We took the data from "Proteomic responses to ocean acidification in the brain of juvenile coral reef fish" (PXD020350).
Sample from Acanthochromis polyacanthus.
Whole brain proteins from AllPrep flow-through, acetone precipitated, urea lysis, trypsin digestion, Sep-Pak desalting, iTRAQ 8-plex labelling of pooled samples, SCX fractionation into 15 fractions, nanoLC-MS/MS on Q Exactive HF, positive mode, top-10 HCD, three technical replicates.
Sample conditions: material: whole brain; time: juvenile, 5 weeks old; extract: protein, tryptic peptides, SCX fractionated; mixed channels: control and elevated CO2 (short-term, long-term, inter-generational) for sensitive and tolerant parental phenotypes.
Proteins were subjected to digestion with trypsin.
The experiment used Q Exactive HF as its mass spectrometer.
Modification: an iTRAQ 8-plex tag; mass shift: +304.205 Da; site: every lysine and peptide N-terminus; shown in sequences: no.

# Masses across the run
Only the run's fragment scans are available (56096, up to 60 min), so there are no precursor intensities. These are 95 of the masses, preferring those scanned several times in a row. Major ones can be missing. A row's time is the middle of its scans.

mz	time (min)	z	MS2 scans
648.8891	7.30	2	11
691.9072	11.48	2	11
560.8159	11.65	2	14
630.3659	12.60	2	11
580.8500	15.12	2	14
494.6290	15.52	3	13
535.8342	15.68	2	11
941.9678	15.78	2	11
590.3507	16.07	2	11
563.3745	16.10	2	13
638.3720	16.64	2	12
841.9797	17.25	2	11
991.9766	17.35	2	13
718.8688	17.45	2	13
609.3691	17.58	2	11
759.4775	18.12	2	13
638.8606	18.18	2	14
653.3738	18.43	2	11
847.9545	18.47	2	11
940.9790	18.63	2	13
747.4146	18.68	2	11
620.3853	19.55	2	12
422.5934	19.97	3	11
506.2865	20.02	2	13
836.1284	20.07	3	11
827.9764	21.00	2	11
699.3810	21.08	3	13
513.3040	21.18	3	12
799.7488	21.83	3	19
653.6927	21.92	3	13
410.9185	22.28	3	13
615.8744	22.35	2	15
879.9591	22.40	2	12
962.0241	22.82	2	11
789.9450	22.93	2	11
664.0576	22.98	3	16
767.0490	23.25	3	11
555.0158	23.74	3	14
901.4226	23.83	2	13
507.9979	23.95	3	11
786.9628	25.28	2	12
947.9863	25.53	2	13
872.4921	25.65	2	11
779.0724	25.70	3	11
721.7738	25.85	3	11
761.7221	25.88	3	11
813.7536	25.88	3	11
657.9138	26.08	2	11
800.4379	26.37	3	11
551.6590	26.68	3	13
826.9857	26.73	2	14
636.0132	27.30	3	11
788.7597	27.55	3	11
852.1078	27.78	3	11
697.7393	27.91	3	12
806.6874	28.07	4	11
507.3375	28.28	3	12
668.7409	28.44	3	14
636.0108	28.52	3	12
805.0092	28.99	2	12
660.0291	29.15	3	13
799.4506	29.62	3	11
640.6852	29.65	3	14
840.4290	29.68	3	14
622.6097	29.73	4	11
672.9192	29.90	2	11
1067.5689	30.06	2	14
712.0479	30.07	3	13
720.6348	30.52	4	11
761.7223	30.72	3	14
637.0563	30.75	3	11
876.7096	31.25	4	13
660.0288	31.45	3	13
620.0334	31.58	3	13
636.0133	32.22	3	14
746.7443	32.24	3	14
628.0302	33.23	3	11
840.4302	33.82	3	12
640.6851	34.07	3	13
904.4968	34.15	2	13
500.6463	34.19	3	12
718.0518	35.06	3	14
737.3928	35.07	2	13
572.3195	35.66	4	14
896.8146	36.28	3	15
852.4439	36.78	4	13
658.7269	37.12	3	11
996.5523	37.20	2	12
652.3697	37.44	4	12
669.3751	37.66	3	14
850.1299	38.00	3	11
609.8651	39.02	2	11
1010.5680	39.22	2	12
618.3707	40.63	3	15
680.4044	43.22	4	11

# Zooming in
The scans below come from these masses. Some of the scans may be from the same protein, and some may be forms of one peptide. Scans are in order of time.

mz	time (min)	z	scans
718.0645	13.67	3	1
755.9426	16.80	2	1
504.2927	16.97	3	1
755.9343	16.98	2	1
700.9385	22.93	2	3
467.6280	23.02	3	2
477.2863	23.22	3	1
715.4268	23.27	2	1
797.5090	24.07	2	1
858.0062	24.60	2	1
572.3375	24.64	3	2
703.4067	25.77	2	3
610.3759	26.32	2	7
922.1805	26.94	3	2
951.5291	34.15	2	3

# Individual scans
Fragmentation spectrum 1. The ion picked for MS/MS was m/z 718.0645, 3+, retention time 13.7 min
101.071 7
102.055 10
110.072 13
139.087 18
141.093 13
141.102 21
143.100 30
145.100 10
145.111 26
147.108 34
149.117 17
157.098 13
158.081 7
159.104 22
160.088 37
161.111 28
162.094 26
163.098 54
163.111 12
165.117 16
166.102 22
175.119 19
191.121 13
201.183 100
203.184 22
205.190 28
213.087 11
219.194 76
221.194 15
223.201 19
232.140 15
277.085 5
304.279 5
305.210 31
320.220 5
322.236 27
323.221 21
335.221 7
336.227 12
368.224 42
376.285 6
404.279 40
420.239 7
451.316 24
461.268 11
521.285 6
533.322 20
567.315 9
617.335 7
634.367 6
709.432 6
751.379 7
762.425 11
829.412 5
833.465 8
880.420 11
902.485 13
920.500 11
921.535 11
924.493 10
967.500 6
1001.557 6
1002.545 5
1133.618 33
Fragment assignments:
y1 175.119
y2 232.140
y5 921.535
y5(2+) 461.268
y7 1133.618
y7(2+) 567.315
b1 404.279
b2 533.322
b3 634.367
b4 762.425
b5 833.465
b6 920.500
b6-H2O 902.485
b7-H2O 1001.557
b7-NH3 1002.545
a1 376.285
imm. Q 101.071
imm. E 102.055
intact tag 305.210
Putative IDs:
  VETQASVPDKQEGR (99%)

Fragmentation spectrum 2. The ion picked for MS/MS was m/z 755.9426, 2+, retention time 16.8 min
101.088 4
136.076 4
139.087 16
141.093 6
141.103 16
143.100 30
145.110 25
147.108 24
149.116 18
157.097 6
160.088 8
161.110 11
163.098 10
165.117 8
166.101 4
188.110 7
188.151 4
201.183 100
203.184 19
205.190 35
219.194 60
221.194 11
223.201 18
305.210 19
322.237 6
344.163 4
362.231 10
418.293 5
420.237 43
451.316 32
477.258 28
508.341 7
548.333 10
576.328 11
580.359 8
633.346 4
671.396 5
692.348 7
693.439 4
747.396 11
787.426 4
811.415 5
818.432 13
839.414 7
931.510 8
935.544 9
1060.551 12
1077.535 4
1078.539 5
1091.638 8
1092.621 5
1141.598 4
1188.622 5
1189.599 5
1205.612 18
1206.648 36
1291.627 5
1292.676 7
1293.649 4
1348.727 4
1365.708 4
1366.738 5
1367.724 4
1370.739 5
Fragment assignments:
y1 451.316
y2 580.359
y3 693.439
y6 935.544
y8 1091.638
b1 420.237
b2 477.258
b3 576.328
b4 633.346
b5 747.396
b6 818.432
b7 931.510
b8 1060.551
a3 548.333
intact tag 305.210
Putative IDs:
  DGVGNALEK (90%)

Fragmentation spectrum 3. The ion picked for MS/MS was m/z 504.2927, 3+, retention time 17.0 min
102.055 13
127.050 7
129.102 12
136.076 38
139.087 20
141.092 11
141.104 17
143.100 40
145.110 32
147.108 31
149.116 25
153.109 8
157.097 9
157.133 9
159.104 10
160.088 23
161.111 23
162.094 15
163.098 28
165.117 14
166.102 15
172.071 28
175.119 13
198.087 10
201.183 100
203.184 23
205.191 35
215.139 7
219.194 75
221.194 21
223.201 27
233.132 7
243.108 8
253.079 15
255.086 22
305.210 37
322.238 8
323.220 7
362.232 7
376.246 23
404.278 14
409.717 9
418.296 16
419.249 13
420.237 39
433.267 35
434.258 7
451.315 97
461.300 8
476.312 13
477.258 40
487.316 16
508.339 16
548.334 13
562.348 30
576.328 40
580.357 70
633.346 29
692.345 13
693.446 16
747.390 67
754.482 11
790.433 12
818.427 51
Same neutral mass as scan 2, at another charge and at about the same time. The peaks in common include that scan's b2, b3, b4, b5, b6, y1, y2 and y3.
Fragment assignments:
y1 451.315
y2 580.357
y3 693.446
b1 420.237
b2 477.258
b3 576.328
b4 633.346
b5 747.390
b6 818.427
y2-H2O 562.348
a3 548.334
a6 790.433
internal-GNA 243.108
imm. E 102.055
intact tag 305.210
Putative IDs:
  DGVGNALEK (99%)

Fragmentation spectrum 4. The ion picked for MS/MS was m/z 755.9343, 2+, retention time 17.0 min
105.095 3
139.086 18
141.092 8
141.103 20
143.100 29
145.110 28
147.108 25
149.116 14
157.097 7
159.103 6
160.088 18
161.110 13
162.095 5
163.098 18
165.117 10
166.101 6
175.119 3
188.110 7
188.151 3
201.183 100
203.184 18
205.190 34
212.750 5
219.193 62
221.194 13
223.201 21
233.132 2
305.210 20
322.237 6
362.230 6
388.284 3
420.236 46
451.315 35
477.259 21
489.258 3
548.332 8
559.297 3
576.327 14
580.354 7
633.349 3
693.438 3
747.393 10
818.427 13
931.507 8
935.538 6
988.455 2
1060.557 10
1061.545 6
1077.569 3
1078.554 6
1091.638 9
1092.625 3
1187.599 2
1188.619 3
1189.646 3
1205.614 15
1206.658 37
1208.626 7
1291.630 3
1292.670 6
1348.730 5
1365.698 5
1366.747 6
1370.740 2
The same neutral mass as scan 3, at another charge and at about the same time. The peaks in common include that scan's b2, b3, b4, b5, b6, y1, y2 and y3.
Fragment assignments:
y1 451.315
y2 580.354
y3 693.438
y6 935.538
y8 1091.638
b1 420.236
b2 477.259
b3 576.327
b4 633.349
b5 747.393
b6 818.427
b7 931.507
b8 1060.557
a3 548.332
intact tag 305.210
Putative IDs:
  DGVGNALEK (99%)

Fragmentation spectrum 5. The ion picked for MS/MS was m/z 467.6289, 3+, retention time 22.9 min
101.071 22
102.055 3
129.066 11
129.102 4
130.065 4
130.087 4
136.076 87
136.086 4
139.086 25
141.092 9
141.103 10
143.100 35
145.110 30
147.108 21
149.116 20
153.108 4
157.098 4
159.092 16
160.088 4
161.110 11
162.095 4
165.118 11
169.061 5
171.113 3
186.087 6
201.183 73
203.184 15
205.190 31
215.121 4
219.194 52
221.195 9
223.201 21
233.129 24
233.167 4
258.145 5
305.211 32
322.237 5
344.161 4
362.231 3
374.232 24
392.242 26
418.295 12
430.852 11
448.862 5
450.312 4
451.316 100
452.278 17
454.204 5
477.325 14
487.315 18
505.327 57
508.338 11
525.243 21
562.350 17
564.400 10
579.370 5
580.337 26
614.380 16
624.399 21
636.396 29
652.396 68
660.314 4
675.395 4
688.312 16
Fragment assignments:
y1 451.316
y2 579.370
y3 636.396
b1 392.242
b2 505.327
b3 652.396
y2-NH3 562.350
b2-H2O 487.315
a3 624.399
imm. Q 101.071
intact tag 305.211
Putative IDs:
  SLFLGQK (99%)

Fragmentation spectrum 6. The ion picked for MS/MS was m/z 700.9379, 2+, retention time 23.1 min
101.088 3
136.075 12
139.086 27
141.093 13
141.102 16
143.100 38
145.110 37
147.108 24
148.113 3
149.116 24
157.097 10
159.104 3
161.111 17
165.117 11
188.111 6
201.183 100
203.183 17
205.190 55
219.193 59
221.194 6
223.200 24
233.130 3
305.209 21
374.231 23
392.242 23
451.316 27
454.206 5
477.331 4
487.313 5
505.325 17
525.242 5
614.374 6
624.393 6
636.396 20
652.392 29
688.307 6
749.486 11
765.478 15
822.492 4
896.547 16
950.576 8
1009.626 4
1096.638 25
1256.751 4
Same neutral mass as scan 5, in a different charge state and at about the same time. Recurring here: scan 5's b1, b2, b3, y1 and y3.
Fragment assignments:
y1 451.316
y3 636.396
y4 749.486
y5 896.547
y6 1009.626
b1 392.242
b2 505.325
b3 652.392
b4 765.478
b5 822.492
b2-H2O 487.313
a2 477.331
a3 624.393
intact tag 305.209
Putative IDs:
  SLFLGQK (99%)

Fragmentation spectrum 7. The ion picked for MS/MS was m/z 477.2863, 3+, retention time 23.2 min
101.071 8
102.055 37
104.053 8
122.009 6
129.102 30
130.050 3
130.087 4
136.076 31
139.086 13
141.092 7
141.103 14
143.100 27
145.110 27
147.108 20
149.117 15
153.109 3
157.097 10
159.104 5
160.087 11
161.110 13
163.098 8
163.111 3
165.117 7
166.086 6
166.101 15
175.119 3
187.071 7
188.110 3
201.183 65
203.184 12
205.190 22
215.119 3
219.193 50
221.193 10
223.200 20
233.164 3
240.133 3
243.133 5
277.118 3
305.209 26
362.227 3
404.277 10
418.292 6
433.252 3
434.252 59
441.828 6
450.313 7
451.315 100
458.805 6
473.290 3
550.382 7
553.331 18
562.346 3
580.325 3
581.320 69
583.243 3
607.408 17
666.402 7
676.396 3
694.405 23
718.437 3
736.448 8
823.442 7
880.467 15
Fragment assignments:
y1 451.315
y2 550.382
y3 607.408
y4 736.448
b1 434.252
b2 581.320
b3 694.405
b4 823.442
b5 880.467
y4-H2O 718.437
b3-H2O 676.396
a2 553.331
a3 666.402
imm. E 102.055
intact tag 305.209
Putative IDs:
  EFLEGVK (99%)

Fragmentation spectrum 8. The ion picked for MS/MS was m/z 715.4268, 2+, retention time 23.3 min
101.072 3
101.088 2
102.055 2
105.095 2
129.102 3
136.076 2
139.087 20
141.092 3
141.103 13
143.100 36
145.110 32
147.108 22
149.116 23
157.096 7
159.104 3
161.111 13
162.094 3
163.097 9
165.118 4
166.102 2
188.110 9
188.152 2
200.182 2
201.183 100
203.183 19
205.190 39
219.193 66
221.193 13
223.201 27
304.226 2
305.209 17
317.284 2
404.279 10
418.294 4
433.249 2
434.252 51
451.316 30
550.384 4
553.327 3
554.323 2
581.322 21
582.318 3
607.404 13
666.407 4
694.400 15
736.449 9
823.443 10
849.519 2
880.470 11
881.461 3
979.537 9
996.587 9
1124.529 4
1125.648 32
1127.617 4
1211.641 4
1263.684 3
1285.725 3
The same neutral mass as scan 7, at another charge and at about the same time. Shared peaks include scan 7's b2, b3, b4, b5, y1, y2, y3 and y4.
Fragment assignments:
y1 451.316
y2 550.384
y3 607.404
y4 736.449
y5 849.519
y6 996.587
b1 434.252
b2 581.322
b3 694.400
b4 823.443
b5 880.470
b6 979.537
a2 553.327
a3 666.407
imm. E 102.055
intact tag 305.209
Putative IDs:
  EFLEGVK (99%)

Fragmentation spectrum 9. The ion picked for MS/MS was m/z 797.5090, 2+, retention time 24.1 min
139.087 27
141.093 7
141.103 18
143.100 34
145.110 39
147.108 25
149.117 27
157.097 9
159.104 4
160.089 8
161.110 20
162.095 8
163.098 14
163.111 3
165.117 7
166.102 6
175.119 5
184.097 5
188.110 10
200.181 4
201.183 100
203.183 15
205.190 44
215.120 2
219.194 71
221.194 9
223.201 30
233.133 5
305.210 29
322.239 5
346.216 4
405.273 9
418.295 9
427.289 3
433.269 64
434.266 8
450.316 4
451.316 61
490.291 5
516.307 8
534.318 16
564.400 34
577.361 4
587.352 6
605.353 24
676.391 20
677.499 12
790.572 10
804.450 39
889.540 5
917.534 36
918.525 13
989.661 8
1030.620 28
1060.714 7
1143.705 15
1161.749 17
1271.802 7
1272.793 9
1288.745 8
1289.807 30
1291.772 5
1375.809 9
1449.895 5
Fragment assignments:
y1 451.316
y2 564.400
y4 790.572
y6 989.661
y7 1060.714
y8 1161.749
b1 433.269
b2 534.318
b3 605.353
b4 676.391
b5 804.450
b6 917.534
b7 1030.620
b8 1143.705
b2-H2O 516.307
b3-H2O 587.352
a1 405.273
a3 577.361
a6 889.540
intact tag 305.210
Putative IDs:
  QTAAQLILK (99%)

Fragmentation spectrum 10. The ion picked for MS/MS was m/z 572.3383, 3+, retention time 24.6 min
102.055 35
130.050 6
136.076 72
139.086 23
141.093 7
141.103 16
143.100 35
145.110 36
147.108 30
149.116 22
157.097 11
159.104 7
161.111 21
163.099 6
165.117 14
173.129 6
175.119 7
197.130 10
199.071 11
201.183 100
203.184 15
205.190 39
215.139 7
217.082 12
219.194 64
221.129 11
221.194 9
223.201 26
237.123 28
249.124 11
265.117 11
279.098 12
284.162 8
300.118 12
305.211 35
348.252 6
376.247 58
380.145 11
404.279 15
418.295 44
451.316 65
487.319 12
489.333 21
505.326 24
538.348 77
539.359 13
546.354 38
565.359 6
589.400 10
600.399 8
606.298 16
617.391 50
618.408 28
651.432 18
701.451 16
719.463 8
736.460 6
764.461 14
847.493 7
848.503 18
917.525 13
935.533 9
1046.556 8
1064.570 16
Fragment assignments:
y1 451.316
y2 538.348
y3 651.432
b1 418.295
b2 505.326
b3 618.408
b4 719.463
b5 848.503
b6 935.533
b7 1064.570
b2-H2O 487.319
b3-H2O 600.399
b4-H2O 701.451
b6-H2O 917.525
b7-H2O 1046.556
imm. E 102.055
intact tag 305.211
Putative IDs:
  LSLTESEISK (99%)

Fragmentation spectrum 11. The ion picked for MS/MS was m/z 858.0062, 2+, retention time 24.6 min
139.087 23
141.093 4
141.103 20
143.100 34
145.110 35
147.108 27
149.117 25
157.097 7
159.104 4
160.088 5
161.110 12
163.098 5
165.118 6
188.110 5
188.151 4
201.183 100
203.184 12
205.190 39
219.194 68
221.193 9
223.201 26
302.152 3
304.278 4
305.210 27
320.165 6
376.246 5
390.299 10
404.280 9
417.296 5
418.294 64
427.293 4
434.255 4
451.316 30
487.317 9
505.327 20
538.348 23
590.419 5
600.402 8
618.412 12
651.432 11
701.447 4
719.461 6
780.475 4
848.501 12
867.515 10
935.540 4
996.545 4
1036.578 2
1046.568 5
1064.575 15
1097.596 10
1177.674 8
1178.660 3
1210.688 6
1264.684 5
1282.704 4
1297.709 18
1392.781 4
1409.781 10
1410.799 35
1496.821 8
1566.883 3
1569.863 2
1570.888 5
Same neutral mass as scan 10, at another charge and at about the same time. The peaks in common include that scan's b3, b4, b5, b6, b7, y1, y2 and y3.
Fragment assignments:
y1 451.316
y2 538.348
y3 651.432
y4 780.475
y5 867.515
y5(2+) 434.255
y6 996.545
y7 1097.596
y8 1210.688
y9 1297.709
b1 418.294
b2 505.327
b3 618.412
b4 719.461
b5 848.501
b6 935.540
b7 1064.575
b9 1264.684
b2-H2O 487.317
b3-H2O 600.402
b4-H2O 701.447
b7-H2O 1046.568
a1 390.299
a3 590.419
a7 1036.578
intact tag 305.210
Putative IDs:
  LSLTESEISK (99%)

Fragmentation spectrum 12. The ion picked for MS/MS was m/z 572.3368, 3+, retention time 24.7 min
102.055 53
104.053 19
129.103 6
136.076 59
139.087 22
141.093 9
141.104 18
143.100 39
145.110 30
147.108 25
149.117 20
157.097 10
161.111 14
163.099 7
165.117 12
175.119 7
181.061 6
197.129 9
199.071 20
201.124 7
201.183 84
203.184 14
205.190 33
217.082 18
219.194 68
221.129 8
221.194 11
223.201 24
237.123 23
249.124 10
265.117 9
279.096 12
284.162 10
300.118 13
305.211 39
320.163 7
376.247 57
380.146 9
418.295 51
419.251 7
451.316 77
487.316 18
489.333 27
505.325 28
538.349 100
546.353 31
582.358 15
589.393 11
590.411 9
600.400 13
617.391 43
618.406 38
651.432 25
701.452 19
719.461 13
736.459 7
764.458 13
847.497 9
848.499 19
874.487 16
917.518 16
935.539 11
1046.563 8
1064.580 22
The same precursor as scan 10 and at about the same time. Recurring here: that scan's b3, b4, b5, b6, b7, y1, y2 and y3.
Fragment assignments:
y1 451.316
y2 538.349
y3 651.432
b1 418.295
b2 505.325
b3 618.406
b4 719.461
b5 848.499
b6 935.539
b7 1064.580
b2-H2O 487.316
b3-H2O 600.400
b4-H2O 701.452
b6-H2O 917.518
b7-H2O 1046.563
a3 590.411
imm. E 102.055
intact tag 305.211
Putative IDs:
  LSLTESEISK (99%)

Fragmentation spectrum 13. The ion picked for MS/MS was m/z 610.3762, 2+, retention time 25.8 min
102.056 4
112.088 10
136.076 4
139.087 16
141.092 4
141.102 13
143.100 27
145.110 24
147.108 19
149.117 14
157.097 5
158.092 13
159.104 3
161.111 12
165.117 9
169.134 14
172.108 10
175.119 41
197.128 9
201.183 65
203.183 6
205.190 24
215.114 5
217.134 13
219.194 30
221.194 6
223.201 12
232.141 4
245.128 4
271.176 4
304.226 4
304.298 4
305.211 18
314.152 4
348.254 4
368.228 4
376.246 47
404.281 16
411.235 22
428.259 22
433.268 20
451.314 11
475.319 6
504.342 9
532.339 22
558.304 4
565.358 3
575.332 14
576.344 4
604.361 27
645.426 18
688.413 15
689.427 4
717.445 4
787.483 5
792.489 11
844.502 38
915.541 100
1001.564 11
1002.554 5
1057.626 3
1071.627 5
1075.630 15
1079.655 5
Fragment assignments:
y1 175.119
y2 232.141
y4 428.259
y5 575.332
y6 688.413
y7 787.483
y8 844.502
b1 376.246
b2 433.268
b3 532.339
b4 645.426
b5 792.489
y1-NH3 158.092
y2-NH3 215.114
y4-NH3 411.235
y5-NH3 558.304
a1 348.254
a3 504.342
imm. R-NH3 112.088
intact tag 305.211
Putative IDs:
  AGVIFPVGR (99%)

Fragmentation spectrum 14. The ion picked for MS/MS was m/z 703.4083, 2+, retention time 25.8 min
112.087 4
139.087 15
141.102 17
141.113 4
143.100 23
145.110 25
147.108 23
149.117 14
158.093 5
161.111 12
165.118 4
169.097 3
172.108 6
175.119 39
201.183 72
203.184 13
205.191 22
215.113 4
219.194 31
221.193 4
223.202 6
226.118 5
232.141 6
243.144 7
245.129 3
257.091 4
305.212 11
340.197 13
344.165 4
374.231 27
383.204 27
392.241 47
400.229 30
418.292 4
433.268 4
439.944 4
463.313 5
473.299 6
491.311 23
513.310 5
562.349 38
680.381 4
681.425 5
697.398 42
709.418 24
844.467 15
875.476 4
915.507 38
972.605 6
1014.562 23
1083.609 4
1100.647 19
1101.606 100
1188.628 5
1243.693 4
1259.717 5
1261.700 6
Fragment assignments:
y1 175.119
y2 232.141
y4 400.229
y5 513.310
y7 697.398
y8 844.467
y9 915.507
y10 1014.562
b1 392.241
b2 491.311
b3 562.349
b4 709.418
y1-NH3 158.093
y2-NH3 215.113
y4-NH3 383.204
y7-NH3 680.381
y7-H2O(2+) 340.197
b2-H2O 473.299
a2 463.313
a4 681.425
internal-PA-CO 141.102
internal-PA 169.097
internal-PAG 226.118
internal-FP 245.129
imm. R-NH3 112.087
intact tag 305.212
Putative IDs:
  SVAFPSLPAGR (99%)

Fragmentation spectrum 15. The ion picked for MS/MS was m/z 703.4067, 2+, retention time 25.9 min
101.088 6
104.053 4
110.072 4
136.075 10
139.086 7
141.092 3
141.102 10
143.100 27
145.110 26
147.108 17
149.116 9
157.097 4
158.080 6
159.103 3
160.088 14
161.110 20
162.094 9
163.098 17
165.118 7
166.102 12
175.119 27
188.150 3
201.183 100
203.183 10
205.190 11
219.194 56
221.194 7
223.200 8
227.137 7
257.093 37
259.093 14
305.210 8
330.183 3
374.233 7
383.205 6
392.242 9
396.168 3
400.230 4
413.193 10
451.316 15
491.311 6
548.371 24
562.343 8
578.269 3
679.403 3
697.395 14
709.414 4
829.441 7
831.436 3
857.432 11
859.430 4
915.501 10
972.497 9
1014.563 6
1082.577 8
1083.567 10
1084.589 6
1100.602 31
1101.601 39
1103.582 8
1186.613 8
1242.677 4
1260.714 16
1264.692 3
The same precursor as scan 14 and at about the same time. Shared peaks include that scan's b2, b3, b4, y1, y4, y7, y9 and y10.
Fragment assignments:
y1 175.119
y4 400.230
y7 697.395
y9 915.501
y10 1014.563
b1 392.242
b2 491.311
b3 562.343
b4 709.414
y4-NH3 383.205
intact tag 305.210
Putative IDs:
  SVAFPSLPAGR (90%)

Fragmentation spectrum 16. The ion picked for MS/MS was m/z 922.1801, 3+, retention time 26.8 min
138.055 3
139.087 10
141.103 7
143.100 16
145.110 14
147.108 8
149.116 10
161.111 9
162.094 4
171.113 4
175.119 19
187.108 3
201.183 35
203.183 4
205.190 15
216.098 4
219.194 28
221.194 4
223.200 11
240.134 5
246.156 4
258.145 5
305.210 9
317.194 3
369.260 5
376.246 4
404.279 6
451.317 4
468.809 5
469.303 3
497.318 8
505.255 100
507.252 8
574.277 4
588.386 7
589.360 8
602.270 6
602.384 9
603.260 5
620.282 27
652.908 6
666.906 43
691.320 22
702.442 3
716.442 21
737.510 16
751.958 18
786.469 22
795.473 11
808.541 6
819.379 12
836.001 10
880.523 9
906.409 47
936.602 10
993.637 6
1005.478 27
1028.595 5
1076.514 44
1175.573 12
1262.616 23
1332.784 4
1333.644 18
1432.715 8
Fragment assignments:
y1 175.119
y2 246.156
y3 317.194
y5 505.255
y6 620.282
y7 691.320
y8 819.379
y9 906.409
y10 1005.478
y11 1076.514
y12 1175.573
y13 1262.616
y14 1333.644
y15 1432.715
b1 737.510
b1(2+) 369.260
b2 808.541
b3 936.602
b3(2+) 468.809
b4 993.637
b4(2+) 497.318
b6(2+) 602.384
b7(2+) 666.906
b8(2+) 716.442
b9(2+) 751.958
b10(2+) 795.473
b12(2+) 880.523
y6-NH3 603.260
b10-H2O(2+) 786.469
b11-H2O(2+) 836.001
b15-H2O(2+) 1028.595
internal-VA 171.113
internal-SV 187.108
internal-SQ 216.098
internal-VAS-H2O 240.134
internal-VAS 258.145
intact tag 305.210
Putative IDs:
  KAQGPLEVASVAVSQAN[Deamidated]GMAAR (99%)

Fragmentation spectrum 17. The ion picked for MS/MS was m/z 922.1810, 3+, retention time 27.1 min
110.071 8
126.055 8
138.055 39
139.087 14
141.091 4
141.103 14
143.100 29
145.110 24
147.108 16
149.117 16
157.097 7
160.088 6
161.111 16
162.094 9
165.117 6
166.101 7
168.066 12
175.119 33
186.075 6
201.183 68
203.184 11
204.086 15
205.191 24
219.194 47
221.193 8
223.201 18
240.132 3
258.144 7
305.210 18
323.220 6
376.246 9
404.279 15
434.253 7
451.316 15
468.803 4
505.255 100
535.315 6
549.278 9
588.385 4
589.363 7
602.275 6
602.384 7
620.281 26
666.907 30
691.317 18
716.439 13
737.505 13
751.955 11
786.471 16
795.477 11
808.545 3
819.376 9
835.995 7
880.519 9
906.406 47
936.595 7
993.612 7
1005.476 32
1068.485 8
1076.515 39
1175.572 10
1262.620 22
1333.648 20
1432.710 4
Same precursor as scan 16 and at about the same time. Recurring here: scan 16's y8, y9, y10, y11, y12, y13, y14 and y15.
Fragment assignments:
y1 175.119
y5 505.255
y6 620.281
y7 691.317
y8 819.376
y9 906.406
y10 1005.476
y11 1076.515
y12 1175.572
y13 1262.620
y14 1333.648
y15 1432.710
b1 737.505
b2 808.545
b3 936.595
b3(2+) 468.803
b4 993.612
b6(2+) 602.384
b7(2+) 666.907
b8(2+) 716.439
b9(2+) 751.955
b10(2+) 795.477
b12(2+) 880.519
b10-H2O(2+) 786.471
b11-H2O(2+) 835.995
internal-VAS-H2O 240.132
internal-VAS 258.144
intact tag 305.210
Putative IDs:
  KAQGPLEVASVAVSQAN[Deamidated]GMAAR (99%)

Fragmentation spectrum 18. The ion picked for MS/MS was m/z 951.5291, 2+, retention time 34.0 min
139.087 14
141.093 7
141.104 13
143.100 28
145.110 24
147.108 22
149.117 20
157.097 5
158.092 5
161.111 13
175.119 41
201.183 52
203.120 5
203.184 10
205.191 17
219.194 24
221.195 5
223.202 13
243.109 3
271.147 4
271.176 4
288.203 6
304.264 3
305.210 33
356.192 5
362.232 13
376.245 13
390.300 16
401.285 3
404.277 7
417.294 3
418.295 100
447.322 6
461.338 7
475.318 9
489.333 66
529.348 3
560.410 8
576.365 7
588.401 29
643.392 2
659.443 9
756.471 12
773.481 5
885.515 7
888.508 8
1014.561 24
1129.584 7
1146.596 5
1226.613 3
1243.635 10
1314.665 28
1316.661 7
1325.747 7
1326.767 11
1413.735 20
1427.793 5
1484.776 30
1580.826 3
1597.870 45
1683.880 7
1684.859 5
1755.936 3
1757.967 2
Fragment assignments:
y1 175.119
y2 288.203
y3 401.285
y4 529.348
y5 643.392
y6 756.471
y7 885.515
y8 1014.561
y9 1129.584
y10 1243.635
y11 1314.665
y12 1413.735
y13 1484.776
b1 418.295
b2 489.333
b3 588.401
b4 659.443
b5 773.481
b6 888.508
b8 1146.596
y1-NH3 158.092
y2-NH3 271.176
y10-NH3 1226.613
a1 390.300
a2 461.338
a3 560.410
internal-NQ 243.109
internal-LNQ 356.192
intact tag 305.210
Putative IDs:
  LAVANDEELNQLLR (99%)

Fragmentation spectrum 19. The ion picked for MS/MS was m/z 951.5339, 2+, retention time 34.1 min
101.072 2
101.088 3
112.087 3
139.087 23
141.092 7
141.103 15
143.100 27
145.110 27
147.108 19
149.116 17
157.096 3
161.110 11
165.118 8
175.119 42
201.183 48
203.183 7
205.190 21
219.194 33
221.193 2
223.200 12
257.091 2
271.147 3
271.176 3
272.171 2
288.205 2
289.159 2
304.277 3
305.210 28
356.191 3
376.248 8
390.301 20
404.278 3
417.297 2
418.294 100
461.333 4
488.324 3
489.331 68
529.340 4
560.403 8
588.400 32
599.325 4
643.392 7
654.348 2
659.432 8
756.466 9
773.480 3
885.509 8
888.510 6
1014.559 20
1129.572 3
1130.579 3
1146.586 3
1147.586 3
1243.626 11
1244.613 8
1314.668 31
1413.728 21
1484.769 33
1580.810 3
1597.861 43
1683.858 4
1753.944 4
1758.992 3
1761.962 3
The same precursor as scan 18 and at about the same time. Shared peaks include that scan's y6, y7, y8, y9, y10, y11, y12 and y13.
Fragment assignments:
y1 175.119
y2 288.205
y4 529.340
y5 643.392
y6 756.466
y7 885.509
y8 1014.559
y9 1129.572
y10 1243.626
y11 1314.668
y12 1413.728
y13 1484.769
b1 418.294
b2 489.331
b3 588.400
b4 659.432
b5 773.480
b6 888.510
b8 1146.586
y2-NH3 271.176
b12-NH3 1597.861
a1 390.301
a2 461.333
a3 560.403
internal-LNQ 356.191
imm. Q 101.072
imm. R-NH3 112.087
intact tag 305.210
y9 13C 1130.579
b8 13C 1147.586
Putative IDs:
  LAVANDEELNQLLR (99%)

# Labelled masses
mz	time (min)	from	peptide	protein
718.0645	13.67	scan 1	VETQASVPDKQEGR	Core histone macro-H2A (A0A3Q1GRN5)
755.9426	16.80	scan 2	DGVGNALEK	Core histone macro-H2A (A0A3Q1GRN5)
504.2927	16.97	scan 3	DGVGNALEK	Core histone macro-H2A (A0A3Q1GRN5)
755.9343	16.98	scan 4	DGVGNALEK	Core histone macro-H2A (A0A3Q1GRN5)
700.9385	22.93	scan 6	SLFLGQK	Core histone macro-H2A (A0A3Q1GRN5)
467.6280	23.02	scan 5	SLFLGQK	Core histone macro-H2A (A0A3Q1GRN5)
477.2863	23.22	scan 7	EFLEGVK	Core histone macro-H2A (A0A3Q1GRN5)
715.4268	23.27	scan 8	EFLEGVK	Core histone macro-H2A (A0A3Q1GRN5)
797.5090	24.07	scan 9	QTAAQLILK	Core histone macro-H2A (A0A3Q1GRN5)
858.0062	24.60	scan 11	LSLTESEISK	Core histone macro-H2A (A0A3Q1GRN5)
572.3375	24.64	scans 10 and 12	LSLTESEISK	Core histone macro-H2A (A0A3Q1GRN5)
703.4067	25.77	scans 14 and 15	SVAFPSLPAGR	Core histone macro-H2A (A0A3Q1GRN5)
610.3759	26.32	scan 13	AGVIFPVGR	Core histone macro-H2A (A0A3Q1GRN5)
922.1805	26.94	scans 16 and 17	KAQGPLEVASVAVSQAN[Deamidated]GMAAR	Core histone macro-H2A (A0A3Q1GRN5)
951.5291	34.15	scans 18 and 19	LAVANDEELNQLLR	Core histone macro-H2A (A0A3Q1GRN5)

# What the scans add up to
- Scans 1, 2, 3, 4, 5, 6, 7, 8, 9, 10, 11, 12, 13, 14, 15, 16, 17, 18 and 19: 10 peptides of Core histone macro-H2A (A0A3Q1GRN5). These scans cover residues 19-27, 83-96, 124-137, 188-204, 225-233, 238-244, 248-269, 306-316 and 322-330 of its 370 residues.